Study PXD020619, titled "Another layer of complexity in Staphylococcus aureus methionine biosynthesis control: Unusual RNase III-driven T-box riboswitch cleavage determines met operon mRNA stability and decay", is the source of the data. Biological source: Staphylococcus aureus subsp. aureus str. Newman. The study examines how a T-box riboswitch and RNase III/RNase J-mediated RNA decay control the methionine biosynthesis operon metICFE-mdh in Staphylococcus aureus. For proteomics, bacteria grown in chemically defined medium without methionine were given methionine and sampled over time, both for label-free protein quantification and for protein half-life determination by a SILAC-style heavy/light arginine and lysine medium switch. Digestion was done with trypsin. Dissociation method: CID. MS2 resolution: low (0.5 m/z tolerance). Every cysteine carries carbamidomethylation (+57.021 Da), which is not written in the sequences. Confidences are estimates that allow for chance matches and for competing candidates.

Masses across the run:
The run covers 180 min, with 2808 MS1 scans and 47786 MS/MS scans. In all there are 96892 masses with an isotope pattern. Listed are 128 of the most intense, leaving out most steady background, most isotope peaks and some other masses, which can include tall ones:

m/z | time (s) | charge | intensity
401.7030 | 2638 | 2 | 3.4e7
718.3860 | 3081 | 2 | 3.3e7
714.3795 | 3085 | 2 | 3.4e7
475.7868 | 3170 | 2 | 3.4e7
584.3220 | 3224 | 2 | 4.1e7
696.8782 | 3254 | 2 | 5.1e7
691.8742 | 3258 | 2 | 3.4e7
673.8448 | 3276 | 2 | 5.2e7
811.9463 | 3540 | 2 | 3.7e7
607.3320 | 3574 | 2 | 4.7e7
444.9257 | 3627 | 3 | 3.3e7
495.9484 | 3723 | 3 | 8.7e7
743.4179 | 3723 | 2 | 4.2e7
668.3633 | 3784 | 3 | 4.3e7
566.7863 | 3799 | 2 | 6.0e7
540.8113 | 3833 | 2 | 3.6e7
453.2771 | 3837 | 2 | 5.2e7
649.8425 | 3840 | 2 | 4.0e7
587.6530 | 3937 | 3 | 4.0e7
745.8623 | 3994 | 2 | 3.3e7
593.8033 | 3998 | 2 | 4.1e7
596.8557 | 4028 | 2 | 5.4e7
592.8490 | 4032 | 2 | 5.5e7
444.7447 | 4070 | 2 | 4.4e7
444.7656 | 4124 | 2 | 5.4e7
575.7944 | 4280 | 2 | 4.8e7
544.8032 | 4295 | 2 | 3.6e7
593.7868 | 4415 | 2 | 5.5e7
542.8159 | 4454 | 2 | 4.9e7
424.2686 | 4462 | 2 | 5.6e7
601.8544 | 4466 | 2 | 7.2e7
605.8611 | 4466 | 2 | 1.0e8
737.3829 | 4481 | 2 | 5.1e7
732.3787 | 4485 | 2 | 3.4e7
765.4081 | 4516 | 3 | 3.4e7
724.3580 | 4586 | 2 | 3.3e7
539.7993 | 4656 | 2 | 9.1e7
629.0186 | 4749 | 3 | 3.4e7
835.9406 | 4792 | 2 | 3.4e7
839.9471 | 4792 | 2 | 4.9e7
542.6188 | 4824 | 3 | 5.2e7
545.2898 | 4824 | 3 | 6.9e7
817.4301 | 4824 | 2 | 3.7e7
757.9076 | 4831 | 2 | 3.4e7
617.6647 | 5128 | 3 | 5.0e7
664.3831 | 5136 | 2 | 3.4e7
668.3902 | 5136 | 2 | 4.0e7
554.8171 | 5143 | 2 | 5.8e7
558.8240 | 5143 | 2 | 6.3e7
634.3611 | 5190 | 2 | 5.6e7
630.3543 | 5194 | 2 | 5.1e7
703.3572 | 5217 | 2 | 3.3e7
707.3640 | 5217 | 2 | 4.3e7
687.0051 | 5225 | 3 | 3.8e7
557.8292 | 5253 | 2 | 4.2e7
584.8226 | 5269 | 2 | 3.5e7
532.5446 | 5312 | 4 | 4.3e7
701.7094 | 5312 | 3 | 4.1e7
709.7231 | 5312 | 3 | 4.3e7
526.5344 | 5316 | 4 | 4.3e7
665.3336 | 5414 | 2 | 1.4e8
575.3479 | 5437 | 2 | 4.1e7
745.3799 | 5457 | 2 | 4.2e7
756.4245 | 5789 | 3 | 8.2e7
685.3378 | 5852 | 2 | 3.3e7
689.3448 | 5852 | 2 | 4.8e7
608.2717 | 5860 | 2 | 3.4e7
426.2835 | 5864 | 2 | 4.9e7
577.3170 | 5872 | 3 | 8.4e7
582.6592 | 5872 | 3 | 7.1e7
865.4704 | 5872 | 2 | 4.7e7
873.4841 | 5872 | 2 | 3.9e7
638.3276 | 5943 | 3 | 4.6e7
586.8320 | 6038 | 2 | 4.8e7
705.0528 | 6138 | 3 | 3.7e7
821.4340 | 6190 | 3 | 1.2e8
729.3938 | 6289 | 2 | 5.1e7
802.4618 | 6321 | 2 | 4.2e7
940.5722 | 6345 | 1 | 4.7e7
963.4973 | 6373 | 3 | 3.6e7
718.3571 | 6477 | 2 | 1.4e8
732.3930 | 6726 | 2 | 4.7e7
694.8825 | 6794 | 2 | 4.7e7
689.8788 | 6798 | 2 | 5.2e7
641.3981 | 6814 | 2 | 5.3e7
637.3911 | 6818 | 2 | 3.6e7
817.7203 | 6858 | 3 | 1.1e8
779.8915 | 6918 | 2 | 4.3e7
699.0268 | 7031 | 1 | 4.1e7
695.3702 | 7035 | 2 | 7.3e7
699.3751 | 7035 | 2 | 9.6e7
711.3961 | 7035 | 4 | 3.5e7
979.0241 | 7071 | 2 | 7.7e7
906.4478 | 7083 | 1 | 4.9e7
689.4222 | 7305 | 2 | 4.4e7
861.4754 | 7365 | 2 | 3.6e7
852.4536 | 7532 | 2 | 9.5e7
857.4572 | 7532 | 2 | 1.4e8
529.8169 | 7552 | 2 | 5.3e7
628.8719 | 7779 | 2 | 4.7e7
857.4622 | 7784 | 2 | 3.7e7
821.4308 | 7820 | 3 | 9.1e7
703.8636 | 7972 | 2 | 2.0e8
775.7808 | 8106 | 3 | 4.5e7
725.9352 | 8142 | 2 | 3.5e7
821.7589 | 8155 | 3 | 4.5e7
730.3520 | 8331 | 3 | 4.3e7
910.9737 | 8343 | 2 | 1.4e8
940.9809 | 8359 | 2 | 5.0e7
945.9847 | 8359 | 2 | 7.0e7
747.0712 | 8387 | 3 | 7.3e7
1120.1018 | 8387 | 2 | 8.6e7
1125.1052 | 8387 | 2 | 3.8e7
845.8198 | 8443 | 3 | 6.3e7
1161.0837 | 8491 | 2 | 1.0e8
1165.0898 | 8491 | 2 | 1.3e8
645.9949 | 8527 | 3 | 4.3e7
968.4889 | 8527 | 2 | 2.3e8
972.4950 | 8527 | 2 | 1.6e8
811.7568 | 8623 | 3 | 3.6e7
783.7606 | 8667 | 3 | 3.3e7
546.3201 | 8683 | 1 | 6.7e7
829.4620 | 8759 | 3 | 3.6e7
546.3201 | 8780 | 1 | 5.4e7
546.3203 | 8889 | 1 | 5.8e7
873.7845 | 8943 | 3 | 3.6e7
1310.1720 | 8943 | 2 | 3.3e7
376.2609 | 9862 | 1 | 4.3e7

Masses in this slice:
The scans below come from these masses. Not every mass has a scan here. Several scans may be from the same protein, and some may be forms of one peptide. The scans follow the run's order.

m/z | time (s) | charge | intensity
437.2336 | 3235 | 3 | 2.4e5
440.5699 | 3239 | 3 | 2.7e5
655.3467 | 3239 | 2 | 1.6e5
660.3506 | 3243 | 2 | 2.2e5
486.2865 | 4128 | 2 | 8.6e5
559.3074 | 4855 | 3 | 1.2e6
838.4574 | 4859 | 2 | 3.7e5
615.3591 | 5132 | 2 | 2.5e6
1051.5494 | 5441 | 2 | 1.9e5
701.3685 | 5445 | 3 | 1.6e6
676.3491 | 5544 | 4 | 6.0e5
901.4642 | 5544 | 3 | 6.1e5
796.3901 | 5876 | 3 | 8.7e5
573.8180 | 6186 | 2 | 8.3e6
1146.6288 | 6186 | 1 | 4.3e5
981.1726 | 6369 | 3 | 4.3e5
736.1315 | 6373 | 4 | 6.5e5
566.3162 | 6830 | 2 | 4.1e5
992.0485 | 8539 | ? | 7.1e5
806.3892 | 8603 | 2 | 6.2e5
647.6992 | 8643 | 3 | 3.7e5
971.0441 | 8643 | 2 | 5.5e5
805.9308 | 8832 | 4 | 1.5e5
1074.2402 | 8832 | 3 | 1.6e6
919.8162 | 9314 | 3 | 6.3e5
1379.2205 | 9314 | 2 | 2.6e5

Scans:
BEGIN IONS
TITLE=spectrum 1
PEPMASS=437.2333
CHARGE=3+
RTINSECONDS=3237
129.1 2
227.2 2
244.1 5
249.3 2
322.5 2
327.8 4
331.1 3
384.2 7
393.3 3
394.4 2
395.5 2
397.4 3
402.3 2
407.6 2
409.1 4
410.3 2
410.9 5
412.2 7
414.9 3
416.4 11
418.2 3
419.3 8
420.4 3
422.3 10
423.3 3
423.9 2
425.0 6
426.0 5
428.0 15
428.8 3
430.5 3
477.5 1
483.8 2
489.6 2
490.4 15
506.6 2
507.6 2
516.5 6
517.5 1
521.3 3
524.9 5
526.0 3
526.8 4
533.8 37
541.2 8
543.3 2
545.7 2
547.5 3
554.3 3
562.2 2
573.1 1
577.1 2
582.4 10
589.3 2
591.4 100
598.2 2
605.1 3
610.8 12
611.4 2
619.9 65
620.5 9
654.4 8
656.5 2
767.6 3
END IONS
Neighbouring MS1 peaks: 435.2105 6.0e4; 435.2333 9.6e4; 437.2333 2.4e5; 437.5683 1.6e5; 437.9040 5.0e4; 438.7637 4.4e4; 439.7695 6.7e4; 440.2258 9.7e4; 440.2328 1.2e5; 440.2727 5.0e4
Peptide candidates:
1) AGDSVILIDNHR (99%)
Protein: Alanine racemase (alr, A6QIR5) (or a close relative)
Annotation: 541.2 [y4], 654.4 [y5], 384.2 [y6^2], 490.4 [y8^2], 533.8 [y9^2], 591.4 [y10^2], 619.9 [y11^2], 244.1 [b3], 331.1 [b4], 543.3 [b6], 656.5 [b7], 582.4 [y10-H2O^2], 610.8 [y11-H2O^2], 412.2 [b5-H2O]

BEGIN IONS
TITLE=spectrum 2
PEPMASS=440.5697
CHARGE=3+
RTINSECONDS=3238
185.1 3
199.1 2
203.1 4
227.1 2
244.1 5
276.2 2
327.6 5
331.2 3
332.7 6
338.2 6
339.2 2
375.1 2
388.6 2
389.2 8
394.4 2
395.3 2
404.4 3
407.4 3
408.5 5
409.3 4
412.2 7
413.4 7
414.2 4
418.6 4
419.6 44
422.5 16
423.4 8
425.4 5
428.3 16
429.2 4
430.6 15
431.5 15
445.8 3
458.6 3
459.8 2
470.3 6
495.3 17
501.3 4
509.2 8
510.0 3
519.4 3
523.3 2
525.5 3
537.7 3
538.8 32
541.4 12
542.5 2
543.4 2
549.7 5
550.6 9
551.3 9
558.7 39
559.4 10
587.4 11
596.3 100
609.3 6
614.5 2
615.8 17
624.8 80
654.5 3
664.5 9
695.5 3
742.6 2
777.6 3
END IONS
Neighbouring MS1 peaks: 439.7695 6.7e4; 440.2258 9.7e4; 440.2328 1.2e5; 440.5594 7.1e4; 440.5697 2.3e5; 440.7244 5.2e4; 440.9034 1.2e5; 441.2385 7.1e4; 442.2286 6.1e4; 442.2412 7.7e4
Compared with scan 1, this peptide measures about 10.01 Da heavier. The peaks in common include that scan's b3, b4 and b6. Shifted by that mass, divided by the ion's charge: that scan's y4 to 551.3, y5 to 664.5, y6^2 to 389.2, y8^2 to 495.3, y9^2 to 538.8.
Peptide candidates:
1) AGDSVILIDNHR(+10.01) (99%)
Protein: Alanine racemase (alr, A6QIR5) (or a close relative)
Annotation: 551.3 [y4], 664.5 [y5], 777.6 [y6], 389.2 [y6^2], 495.3 [y8^2], 538.8 [y9^2], 596.3 [y10^2], 624.8 [y11^2], 244.1 [b3], 331.2 [b4], 543.4 [b6], 587.4 [y10-H2O^2], 559.4 [b11-H2O^2]

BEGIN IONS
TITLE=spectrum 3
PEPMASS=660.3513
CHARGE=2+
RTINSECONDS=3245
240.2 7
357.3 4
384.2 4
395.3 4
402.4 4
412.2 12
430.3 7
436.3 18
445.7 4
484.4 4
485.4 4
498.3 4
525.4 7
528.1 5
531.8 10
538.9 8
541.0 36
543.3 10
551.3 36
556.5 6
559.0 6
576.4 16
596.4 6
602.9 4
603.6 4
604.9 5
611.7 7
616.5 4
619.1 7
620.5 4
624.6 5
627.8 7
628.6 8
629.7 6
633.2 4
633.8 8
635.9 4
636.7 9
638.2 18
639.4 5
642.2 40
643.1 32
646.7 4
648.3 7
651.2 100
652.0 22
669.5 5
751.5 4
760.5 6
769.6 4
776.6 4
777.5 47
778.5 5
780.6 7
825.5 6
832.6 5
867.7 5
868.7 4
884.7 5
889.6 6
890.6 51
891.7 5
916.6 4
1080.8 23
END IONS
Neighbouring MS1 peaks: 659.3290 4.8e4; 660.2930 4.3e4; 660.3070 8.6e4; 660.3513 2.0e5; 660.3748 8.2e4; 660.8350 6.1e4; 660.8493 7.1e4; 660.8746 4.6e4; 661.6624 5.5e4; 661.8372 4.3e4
The same neutral mass as scan 2, at another charge and at about the same time. Recurring here: that scan's b6, y4, y6, y9^2 and y10^2.
Peptide candidates:
1) AGDSVILIDNHR(+10.01) (99%)
Protein: Alanine racemase (alr, A6QIR5) (or a close relative)
Annotation: 436.3 [y3], 551.3 [y4], 777.5 [y6], 890.6 [y7], 538.9 [y9^2], 596.4 [y10^2], 430.3 [b5], 543.3 [b6], 769.6 [b8], 760.5 [y6-NH3], 412.2 [b5-H2O], 751.5 [b8-H2O], 402.4 [a5], 651.2 [prec-H2O^2], 778.5 [y6 isotope], 891.7 [y7 isotope]

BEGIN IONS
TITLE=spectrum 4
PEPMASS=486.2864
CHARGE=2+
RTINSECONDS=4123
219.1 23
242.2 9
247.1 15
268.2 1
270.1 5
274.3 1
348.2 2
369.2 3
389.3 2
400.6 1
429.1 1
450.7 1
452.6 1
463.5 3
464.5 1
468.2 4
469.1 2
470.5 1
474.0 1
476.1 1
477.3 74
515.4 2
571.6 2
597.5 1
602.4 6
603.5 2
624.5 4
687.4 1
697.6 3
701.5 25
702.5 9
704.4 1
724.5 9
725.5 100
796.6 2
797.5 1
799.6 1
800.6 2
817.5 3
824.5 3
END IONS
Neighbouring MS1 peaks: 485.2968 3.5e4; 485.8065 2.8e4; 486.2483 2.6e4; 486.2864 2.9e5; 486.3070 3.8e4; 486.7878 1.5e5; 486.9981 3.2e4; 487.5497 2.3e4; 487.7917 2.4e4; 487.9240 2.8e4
Peptide candidates:
1) FVTNELLK(+8.01) (99%)
Protein: Alanine racemase (alr, A6QIR5) (or a close relative)
Annotation: 624.5 [y5], 725.5 [y6], 824.5 [y7], 247.1 [b2], 817.5 [b7], 219.1 [a2], 477.3 [prec-H2O^2]

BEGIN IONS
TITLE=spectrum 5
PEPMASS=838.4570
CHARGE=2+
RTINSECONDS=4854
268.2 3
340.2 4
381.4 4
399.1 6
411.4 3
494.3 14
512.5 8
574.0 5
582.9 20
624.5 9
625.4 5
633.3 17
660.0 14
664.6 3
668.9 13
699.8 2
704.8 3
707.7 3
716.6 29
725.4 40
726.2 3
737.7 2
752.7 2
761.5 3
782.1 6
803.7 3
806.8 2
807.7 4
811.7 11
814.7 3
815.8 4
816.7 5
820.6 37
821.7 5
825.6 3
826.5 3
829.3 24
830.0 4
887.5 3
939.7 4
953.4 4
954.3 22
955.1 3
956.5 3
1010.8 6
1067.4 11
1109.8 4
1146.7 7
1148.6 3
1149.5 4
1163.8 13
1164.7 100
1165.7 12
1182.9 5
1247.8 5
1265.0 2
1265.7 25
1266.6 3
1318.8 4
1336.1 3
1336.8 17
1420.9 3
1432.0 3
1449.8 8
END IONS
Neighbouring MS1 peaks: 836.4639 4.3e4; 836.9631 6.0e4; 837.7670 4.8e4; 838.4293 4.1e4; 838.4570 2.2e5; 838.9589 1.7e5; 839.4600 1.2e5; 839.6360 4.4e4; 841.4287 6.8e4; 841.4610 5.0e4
Peptide candidates:
1) IIIATPQQWMTHTK(+8.01) (99%)
Protein: Ribitol-5-phosphate cytidylyltransferase 1 (tarI1, Q99WW8)
Annotation: 494.3 [y4], 625.4 [y5], 811.7 [y6], 939.7 [y7], 1067.4 [y8], 1164.7 [y9], 582.9 [y9^2], 1265.7 [y10], 633.3 [y10^2], 1336.8 [y11], 668.9 [y11^2], 1449.8 [y12], 725.4 [y12^2], 782.1 [y13^2], 411.4 [b4], 512.5 [b5], 737.7 [b7], 1420.9 [b12], 1146.7 [y9-H2O], 1247.8 [y10-H2O], 624.5 [y10-H2O^2], 1318.8 [y11-H2O], 660.0 [y11-H2O^2], 716.6 [y12-H2O^2], 829.3 [prec-H2O^2], 1266.6 [y10 isotope]

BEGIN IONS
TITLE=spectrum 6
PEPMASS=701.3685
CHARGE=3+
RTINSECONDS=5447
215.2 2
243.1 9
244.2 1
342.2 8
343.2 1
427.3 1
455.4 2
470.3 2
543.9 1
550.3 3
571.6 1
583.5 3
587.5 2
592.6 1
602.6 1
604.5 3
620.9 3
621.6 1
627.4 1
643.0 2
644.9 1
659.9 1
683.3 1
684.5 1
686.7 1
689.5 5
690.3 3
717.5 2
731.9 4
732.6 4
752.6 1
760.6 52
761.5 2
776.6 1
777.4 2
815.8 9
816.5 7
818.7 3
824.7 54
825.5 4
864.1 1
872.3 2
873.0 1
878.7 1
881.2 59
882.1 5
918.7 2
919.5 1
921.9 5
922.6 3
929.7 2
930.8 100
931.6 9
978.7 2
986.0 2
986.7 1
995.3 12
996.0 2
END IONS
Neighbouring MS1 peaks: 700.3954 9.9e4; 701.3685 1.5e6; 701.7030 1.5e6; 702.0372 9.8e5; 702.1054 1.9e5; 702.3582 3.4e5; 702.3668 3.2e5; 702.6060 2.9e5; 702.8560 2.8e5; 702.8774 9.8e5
Peptide candidates:
1) IEVIQGGSDRNDTIMNIVK (99%)
Protein: Ribitol-5-phosphate cytidylyltransferase 1 (tarI1, Q99WW8)
Annotation: 604.5 [y5], 717.5 [y6], 818.7 [y7], 731.9 [y13^2], 760.6 [y14^2], 824.7 [y15^2], 550.3 [y15^3], 881.2 [y16^2], 930.8 [y17^2], 620.9 [y17^3], 995.3 [y18^2], 243.1 [b2], 342.2 [b3], 583.5 [b5], 643.0 [b12^2], 815.8 [b15^2 or y15-H2O^2]

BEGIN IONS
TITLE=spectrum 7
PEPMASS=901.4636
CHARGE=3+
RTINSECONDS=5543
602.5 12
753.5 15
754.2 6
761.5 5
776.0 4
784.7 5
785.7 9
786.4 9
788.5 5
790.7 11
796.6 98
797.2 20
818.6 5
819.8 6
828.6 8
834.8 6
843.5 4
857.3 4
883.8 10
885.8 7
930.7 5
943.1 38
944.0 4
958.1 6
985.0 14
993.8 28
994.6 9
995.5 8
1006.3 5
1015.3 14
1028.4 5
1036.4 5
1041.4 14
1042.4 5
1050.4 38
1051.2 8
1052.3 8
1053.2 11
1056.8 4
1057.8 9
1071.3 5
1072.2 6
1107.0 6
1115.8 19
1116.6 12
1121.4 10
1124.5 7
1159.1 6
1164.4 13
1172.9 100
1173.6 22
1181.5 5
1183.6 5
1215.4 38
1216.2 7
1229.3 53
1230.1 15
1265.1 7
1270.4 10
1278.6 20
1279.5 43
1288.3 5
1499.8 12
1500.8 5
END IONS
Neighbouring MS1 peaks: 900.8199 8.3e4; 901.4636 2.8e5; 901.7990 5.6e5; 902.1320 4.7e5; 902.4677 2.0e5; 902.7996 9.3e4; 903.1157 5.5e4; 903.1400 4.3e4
Against scan 6, this peptide measures about 600.29 Da heavier. Shared peaks include scan 6's y7 and y17^2. Moved by the same mass, divided by the ion's charge: scan 6's b2 to 843.5 (b7 here), b5 to 1183.6 (b10 here), b12^2 to 943.1 (b17^2 here).
Peptide candidates:
1) ISDERIEVIQGGSDRNDTIMNIVK (99%)
Protein: Ribitol-5-phosphate cytidylyltransferase 1 (tarI1, Q99WW8)
Annotation: 818.6 [y7], 602.5 [y10^2], 930.7 [y17^2], 753.5 [y20^3], 796.6 [y21^3], 843.5 [b7], 1183.6 [b10], 1499.8 [b14], 828.6 [b15^2], 943.1 [b17^2], 993.8 [b18^2], 1050.4 [b19^2], 1115.8 [b20^2], 1172.9 [b21^2], 1229.3 [b22^2], 1278.6 [b23^2], 1041.4 [b19-H2O^2 or b19-NH3^2], 1500.8 [b14 isotope]

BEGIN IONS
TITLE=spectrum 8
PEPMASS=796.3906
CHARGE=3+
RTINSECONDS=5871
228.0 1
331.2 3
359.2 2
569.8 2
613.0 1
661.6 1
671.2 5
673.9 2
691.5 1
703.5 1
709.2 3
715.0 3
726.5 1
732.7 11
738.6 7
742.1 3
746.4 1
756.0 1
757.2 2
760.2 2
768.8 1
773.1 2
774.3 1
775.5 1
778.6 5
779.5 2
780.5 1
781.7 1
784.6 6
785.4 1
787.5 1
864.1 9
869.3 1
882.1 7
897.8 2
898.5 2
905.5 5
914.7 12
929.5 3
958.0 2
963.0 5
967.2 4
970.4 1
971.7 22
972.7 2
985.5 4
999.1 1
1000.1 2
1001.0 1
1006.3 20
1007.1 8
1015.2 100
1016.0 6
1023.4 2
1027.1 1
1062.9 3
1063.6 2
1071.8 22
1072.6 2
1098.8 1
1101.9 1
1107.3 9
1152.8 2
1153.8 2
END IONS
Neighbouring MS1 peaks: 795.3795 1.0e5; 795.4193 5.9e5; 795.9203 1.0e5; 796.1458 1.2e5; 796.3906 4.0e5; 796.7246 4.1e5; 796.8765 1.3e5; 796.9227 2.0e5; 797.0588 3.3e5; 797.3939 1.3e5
Peptide candidates:
1) SSAISNTMICALAQHNYELAGK(+8.01) (90%)
Protein: Homoserine kinase (thrB, A6QGN2)
Annotation: 742.1 [y13^2], 864.1 [y15^2], 914.7 [y16^2], 971.7 [y17^2], 1015.2 [y18^2], 1071.8 [y19^2], 715.0 [y19^3], 1107.3 [y20^2], 738.6 [y20^3], 359.2 [b4], 905.5 [b9], 1006.3 [y18-H2O^2 or y18-NH3^2]

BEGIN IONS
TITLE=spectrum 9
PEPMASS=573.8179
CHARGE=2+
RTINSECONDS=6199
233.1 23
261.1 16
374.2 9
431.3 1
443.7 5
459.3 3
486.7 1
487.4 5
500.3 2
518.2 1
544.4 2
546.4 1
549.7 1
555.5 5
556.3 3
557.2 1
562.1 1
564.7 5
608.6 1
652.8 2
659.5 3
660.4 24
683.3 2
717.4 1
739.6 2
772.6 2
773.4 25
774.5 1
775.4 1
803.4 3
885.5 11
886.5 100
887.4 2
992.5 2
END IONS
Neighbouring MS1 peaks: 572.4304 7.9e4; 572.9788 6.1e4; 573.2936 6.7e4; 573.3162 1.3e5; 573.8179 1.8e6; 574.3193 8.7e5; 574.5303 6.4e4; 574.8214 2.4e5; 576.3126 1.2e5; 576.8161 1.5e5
Peptide candidates:
1) FILINDFEK(+8.01) (99%)
Protein: Ribitol-5-phosphate cytidylyltransferase 1 (tarI1, Q99WW8)
Annotation: 431.3 [y3], 660.4 [y5], 773.4 [y6], 886.5 [y7], 443.7 [y7^2], 261.1 [b2], 374.2 [b3], 487.4 [b4], 992.5 [b8], 233.1 [a2], 459.3 [a4], 564.7 [prec-H2O^2], 774.5 [y6 isotope], 887.4 [y7 isotope]

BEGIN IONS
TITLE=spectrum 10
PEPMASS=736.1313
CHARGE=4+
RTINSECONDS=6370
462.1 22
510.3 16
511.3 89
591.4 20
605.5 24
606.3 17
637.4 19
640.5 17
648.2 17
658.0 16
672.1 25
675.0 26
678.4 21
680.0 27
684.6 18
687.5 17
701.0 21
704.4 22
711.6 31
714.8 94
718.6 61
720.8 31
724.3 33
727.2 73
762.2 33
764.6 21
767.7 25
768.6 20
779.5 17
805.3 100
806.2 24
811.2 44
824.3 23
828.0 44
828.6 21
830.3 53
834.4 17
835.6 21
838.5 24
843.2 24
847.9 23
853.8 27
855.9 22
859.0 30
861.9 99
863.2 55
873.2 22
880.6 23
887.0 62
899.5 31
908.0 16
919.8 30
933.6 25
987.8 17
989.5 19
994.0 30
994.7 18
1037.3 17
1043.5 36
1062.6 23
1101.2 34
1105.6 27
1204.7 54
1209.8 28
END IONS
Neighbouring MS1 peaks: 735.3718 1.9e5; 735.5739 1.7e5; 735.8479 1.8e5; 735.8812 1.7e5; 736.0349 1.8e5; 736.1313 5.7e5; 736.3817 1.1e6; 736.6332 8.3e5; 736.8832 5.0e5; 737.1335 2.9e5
Peptide candidates:
1) AGVITFNLQDVHPHDVATAVDTEGVAVR(+10.01) (75%)
2) another sequence or form (25%)
Protein: Probable cysteine desulfurase (csd, P63518), if the peptide is right
Annotation: 511.3 [y5], 640.5 [y6], 834.4 [y23^3], 908.0 [b17^2], 994.0 [b19^2], 1043.5 [b20^2], 1101.2 [b21^2], 811.2 [b23^3], 830.3 [b24^3], 887.0 [b26^3], 838.5 [y8-H2O], 824.3 [y16^2 or b24-H2O^3]

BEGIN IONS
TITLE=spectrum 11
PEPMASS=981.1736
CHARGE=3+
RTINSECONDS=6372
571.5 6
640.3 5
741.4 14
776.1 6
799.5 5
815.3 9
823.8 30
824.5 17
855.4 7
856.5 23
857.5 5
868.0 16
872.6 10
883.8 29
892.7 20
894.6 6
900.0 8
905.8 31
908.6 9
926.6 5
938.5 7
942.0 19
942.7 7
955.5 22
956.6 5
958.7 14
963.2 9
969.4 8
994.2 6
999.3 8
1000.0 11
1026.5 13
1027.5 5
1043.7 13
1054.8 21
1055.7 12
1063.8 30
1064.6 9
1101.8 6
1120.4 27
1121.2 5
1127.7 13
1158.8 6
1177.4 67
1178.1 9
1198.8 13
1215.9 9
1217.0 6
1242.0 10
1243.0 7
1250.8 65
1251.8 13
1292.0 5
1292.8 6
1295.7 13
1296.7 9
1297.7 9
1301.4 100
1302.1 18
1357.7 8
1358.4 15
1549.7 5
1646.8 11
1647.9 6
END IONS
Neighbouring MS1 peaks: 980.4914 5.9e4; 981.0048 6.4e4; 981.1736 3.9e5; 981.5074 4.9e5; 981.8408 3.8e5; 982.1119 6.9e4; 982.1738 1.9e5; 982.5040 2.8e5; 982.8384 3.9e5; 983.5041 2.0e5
Peptide candidates:
1) AGVITFNLQDVHPHDVATAVDTEGVAVR(+10.01) (99%)
Protein: Probable cysteine desulfurase (csd, P63518)
Annotation: 741.4 [y7], 856.5 [y8], 955.5 [y9], 1026.5 [y10], 1127.7 [y11], 1198.8 [y12], 1297.7 [y13], 1646.8 [y16], 823.8 [y16^2], 892.7 [y17^2], 942.0 [y18^2], 1063.8 [y20^2], 1120.4 [y21^2], 1177.4 [y22^2], 1250.8 [y23^2], 1301.4 [y24^2], 868.0 [y24^3], 1357.7 [y25^2], 905.8 [y25^3], 1158.8 [b11], 1295.7 [b12], 872.6 [b16^2], 958.7 [b18^2], 994.2 [b19^2], 1043.7 [b20^2], 799.5 [b8-NH3], 857.5 [y8 isotope], 956.6 [y9 isotope], 1027.5 [y10 isotope], 1296.7 [b12 isotope], 1647.9 [y16 isotope]

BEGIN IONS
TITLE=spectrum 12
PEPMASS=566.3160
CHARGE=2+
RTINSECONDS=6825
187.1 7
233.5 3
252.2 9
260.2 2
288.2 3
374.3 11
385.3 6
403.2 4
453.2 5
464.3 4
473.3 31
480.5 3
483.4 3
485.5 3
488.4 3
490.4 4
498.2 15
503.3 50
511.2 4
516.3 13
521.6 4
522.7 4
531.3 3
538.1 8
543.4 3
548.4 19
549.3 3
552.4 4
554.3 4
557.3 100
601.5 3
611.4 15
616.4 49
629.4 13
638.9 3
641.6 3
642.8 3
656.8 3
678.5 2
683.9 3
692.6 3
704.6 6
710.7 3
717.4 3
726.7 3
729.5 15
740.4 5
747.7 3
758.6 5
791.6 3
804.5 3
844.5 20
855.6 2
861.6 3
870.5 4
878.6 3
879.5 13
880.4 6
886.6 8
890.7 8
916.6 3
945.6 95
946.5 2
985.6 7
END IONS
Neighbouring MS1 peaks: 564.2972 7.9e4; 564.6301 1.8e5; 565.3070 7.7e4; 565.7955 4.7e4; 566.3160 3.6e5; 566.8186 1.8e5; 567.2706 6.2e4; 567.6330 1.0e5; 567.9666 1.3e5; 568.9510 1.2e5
Peptide candidates:
1) SVTDLLENLK (99%)
Protein: Uncharacterized protein (NWMN_0779, A0A0H3KBN3)
Annotation: 374.3 [y3], 503.3 [y4], 616.4 [y5], 729.5 [y6], 844.5 [y7], 945.6 [y8], 473.3 [y8^2], 187.1 [b2], 288.2 [b3], 403.2 [b4], 516.3 [b5], 629.4 [b6], 985.6 [b9], 385.3 [b4-H2O], 498.2 [b5-H2O], 611.4 [b6-H2O], 740.4 [b7-H2O], 557.3 [prec-H2O^2], 946.5 [y8 isotope]

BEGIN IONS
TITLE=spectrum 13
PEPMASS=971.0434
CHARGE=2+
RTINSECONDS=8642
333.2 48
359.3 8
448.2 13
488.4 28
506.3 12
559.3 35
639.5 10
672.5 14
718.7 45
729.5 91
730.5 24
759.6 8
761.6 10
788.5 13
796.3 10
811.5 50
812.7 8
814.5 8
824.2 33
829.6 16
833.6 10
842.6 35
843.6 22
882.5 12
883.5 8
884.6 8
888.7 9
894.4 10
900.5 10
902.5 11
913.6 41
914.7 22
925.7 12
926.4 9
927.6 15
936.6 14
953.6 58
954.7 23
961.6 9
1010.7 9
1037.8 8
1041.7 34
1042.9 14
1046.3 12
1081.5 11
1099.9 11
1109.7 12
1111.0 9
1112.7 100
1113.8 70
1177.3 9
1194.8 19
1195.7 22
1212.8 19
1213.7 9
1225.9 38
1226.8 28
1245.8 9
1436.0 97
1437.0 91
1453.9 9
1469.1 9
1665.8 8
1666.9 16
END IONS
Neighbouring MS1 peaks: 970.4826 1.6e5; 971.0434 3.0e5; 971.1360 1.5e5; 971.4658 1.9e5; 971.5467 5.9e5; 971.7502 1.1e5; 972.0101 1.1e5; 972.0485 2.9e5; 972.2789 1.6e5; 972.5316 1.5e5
Peptide candidates:
1) FEAGTPLIAQAIGLAEAIR (99%)
Protein: Probable cysteine desulfurase (csd, P63518)
Annotation: 359.3 [y3], 488.4 [y4], 559.3 [y5], 672.5 [y6], 729.5 [y7], 842.6 [y8], 913.6 [y9], 1041.7 [y10], 1112.7 [y11], 1225.9 [y12], 1436.0 [y14], 718.7 [y14^2], 506.3 [b5], 829.6 [b8], 900.5 [b9], 1212.8 [b12], 1453.9 [b15], 824.2 [y17-H2O^2], 811.5 [b8-H2O], 882.5 [b9-H2O], 1010.7 [b10-H2O], 1194.8 [b12-H2O], 1195.7 [b12-NH3], 730.5 [y7 isotope], 812.7 [b8-H2O isotope], 843.6 [y8 isotope], 883.5 [b9-H2O isotope], 914.7 [y9 isotope], 1042.9 [y10 isotope], 1113.8 [y11 isotope], 1213.7 [b12 isotope], 1226.8 [y12 isotope], 1437.0 [y14 isotope]

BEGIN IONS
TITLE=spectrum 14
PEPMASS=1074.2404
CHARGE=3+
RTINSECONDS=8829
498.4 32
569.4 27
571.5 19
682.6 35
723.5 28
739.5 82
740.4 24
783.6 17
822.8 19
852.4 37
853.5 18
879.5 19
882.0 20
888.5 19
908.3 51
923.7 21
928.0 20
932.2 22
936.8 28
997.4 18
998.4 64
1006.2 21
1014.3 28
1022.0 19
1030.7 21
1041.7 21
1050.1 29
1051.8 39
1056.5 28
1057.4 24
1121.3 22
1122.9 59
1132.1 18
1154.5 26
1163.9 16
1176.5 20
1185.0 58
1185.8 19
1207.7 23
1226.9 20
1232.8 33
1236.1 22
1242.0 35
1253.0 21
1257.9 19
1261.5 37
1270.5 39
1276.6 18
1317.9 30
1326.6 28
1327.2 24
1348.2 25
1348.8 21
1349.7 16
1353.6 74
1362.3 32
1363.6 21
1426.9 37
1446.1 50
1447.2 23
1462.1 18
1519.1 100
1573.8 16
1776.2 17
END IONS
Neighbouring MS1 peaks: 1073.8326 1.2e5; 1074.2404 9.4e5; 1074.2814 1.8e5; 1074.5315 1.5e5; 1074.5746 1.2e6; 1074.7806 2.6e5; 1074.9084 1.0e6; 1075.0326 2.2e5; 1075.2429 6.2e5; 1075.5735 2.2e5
Peptide candidates:
1) YDATWADLPTK(+8.01)FEAGTPLIAQAIGLAEAIR(+10.01) (99%)
Protein: Probable cysteine desulfurase (csd, P63518)
Annotation: 498.4 [y4], 569.4 [y5], 682.6 [y6], 739.5 [y7], 852.4 [y8], 923.7 [y9], 1051.8 [y10], 1122.9 [y11], 1348.8 [y13], 1446.1 [y14], 723.5 [y14^2], 1776.2 [b16], 888.5 [b16^2], 1050.1 [b19^2], 1185.0 [b22^2], 1242.0 [b23^2], 1270.5 [b24^2], 1362.3 [b26^2], 1426.9 [b27^2], 1519.1 [b29^2], 879.5 [b16-H2O^2], 1232.8 [b23-H2O^2], 1261.5 [b24-H2O^2], 1317.9 [b25-H2O^2], 1353.6 [b26-H2O^2], 740.4 [y7 isotope], 853.5 [y8 isotope], 1349.7 [y13 isotope], 1447.2 [y14 isotope]

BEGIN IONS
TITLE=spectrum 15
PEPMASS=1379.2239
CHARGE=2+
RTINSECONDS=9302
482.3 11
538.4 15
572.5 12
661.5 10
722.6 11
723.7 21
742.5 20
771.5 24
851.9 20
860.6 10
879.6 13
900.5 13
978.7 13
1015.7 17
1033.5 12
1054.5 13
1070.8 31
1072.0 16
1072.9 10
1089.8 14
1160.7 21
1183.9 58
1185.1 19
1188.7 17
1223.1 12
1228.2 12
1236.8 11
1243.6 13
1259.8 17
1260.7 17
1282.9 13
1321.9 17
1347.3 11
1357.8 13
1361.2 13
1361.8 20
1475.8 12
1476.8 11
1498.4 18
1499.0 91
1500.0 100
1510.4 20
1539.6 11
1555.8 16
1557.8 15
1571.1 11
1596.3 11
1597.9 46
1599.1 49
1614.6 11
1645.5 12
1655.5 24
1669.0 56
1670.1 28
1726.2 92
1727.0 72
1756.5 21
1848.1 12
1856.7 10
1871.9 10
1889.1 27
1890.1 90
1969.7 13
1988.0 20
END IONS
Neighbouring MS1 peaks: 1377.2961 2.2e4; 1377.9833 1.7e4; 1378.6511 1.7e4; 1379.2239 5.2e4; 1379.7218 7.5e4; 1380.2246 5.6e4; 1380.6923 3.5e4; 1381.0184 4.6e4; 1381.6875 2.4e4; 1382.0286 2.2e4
Peptide candidates:
1) ENIQAALEYGAVDTVIDAIDTIVTSK(+8.01) (90%)
Protein: Ribitol-5-phosphate cytidylyltransferase 1 (tarI1, Q99WW8)
Annotation: 771.5 [y7], 1070.8 [y10], 1183.9 [y11], 1282.9 [y12], 1499.0 [y14], 1597.9 [y15], 1669.0 [y16], 1726.2 [y17], 1889.1 [y18], 1089.8 [b10], 1160.7 [b11], 1259.8 [b12], 1475.8 [b14], 722.6 [b7-H2O], 723.7 [b7-NH3], 1015.7 [b9-NH3], 1357.8 [b13-NH3], 1557.8 [b15-NH3], 538.4 [b5-H2O or y5-NH3], 1476.8 [b14 isotope], 1500.0 [y14 isotope], 1599.1 [y15 isotope], 1670.1 [y16 isotope], 1727.0 [y17 isotope]

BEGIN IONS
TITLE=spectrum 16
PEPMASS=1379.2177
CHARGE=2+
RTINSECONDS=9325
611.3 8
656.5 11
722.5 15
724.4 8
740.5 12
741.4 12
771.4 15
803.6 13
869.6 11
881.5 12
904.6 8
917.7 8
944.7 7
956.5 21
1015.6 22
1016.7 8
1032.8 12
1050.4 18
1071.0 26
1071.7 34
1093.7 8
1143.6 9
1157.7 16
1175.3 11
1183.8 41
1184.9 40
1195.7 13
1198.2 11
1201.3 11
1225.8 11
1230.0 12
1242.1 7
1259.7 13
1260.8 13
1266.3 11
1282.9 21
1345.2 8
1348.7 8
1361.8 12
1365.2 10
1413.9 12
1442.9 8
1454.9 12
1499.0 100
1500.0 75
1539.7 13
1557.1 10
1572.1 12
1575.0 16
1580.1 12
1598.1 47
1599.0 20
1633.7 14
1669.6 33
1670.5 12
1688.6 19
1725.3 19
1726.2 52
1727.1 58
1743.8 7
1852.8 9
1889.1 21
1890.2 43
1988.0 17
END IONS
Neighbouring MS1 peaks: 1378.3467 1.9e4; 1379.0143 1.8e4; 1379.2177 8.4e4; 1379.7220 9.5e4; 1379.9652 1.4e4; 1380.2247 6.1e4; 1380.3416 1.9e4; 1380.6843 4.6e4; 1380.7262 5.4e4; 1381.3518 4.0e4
The same precursor as scan 15 and at about the same time. The peaks in common include that scan's y11, y12, y14, y15, y17 and y18.
Peptide candidates:
1) ENIQAALEYGAVDTVIDAIDTIVTSK(+8.01) (90%)
Protein: Ribitol-5-phosphate cytidylyltransferase 1 (tarI1, Q99WW8)
Annotation: 656.5 [y6], 1183.8 [y11], 1282.9 [y12], 1499.0 [y14], 1598.1 [y15], 1726.2 [y17], 1889.1 [y18], 1201.3 [y23^2], 740.5 [b7], 869.6 [b8], 1032.8 [b9], 1575.0 [b15], 1580.1 [y15-H2O], 722.5 [b7-H2O], 1015.6 [b9-NH3], 1071.7 [b10-H2O], 1143.6 [b11-NH3], 1016.7 [b9-NH3 isotope], 1500.0 [y14 isotope], 1599.0 [y15 isotope], 1727.1 [y17 isotope]

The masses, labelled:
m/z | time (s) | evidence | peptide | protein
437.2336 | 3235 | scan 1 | AGDSVILIDNHR | alr (or a close relative)
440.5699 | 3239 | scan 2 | AGDSVILIDNHR(+10.01) | alr (or a close relative)
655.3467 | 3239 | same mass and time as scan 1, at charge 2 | AGDSVILIDNHR | alr (or a close relative)
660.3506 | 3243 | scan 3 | AGDSVILIDNHR(+10.01) | alr (or a close relative)
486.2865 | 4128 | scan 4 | FVTNELLK(+8.01) | alr (or a close relative)
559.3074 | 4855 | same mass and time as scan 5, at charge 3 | IIIATPQQWMTHTK(+8.01) | tarI1
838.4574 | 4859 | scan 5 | IIIATPQQWMTHTK(+8.01) | tarI1
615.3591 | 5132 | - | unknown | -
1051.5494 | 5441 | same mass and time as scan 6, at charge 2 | IEVIQGGSDRNDTIMNIVK | tarI1
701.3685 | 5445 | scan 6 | IEVIQGGSDRNDTIMNIVK | tarI1
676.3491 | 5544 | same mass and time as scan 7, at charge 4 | ISDERIEVIQGGSDRNDTIMNIVK | tarI1
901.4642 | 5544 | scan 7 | ISDERIEVIQGGSDRNDTIMNIVK | tarI1
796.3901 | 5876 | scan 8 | SSAISNTMICALAQHNYELAGK(+8.01) | thrB
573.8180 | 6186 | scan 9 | FILINDFEK(+8.01) | tarI1
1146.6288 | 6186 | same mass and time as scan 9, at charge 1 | FILINDFEK(+8.01) | tarI1
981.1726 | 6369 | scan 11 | AGVITFNLQDVHPHDVATAVDTEGVAVR(+10.01) | csd
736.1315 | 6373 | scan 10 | AGVITFNLQDVHPHDVATAVDTEGVAVR(+10.01) (uncertain) | csd, if the peptide is right
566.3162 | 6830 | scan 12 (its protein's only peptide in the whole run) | SVTDLLENLK | Uncharacterized protein (A0A0H3KBN3) (rests on one peptide)
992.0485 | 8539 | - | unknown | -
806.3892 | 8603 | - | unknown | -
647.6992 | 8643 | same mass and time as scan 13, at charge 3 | FEAGTPLIAQAIGLAEAIR | csd
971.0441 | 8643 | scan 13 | FEAGTPLIAQAIGLAEAIR | csd
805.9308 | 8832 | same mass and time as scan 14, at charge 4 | YDATWADLPTK(+8.01)FEAGTPLIAQAIGLAEAIR(+10.01) | csd
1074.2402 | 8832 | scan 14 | YDATWADLPTK(+8.01)FEAGTPLIAQAIGLAEAIR(+10.01) | csd
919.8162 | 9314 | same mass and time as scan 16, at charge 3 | ENIQAALEYGAVDTVIDAIDTIVTSK(+8.01) | tarI1
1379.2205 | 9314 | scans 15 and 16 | ENIQAALEYGAVDTVIDAIDTIVTSK(+8.01) | tarI1

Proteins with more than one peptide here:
- Scans 1, 2, 3 and 4: 2 peptides of Alanine racemase (alr, A6QIR5). These scans cover residues 325-336 and 375-382 of its 382 residues. Each could also come from a close relative.
- Scans 5, 6, 7, 9, 15 and 16: 5 peptides of Ribitol-5-phosphate cytidylyltransferase 1 (tarI1, Q99WW8). These scans cover residues 40-62, 70-93 and 124-149 of its 238 residues.
- Scans 11, 13 and 14: 3 peptides of Probable cysteine desulfurase (csd, P63518). These scans cover residues 265-294 and 336-363 of its 413 residues. Scan 10 may belong here too.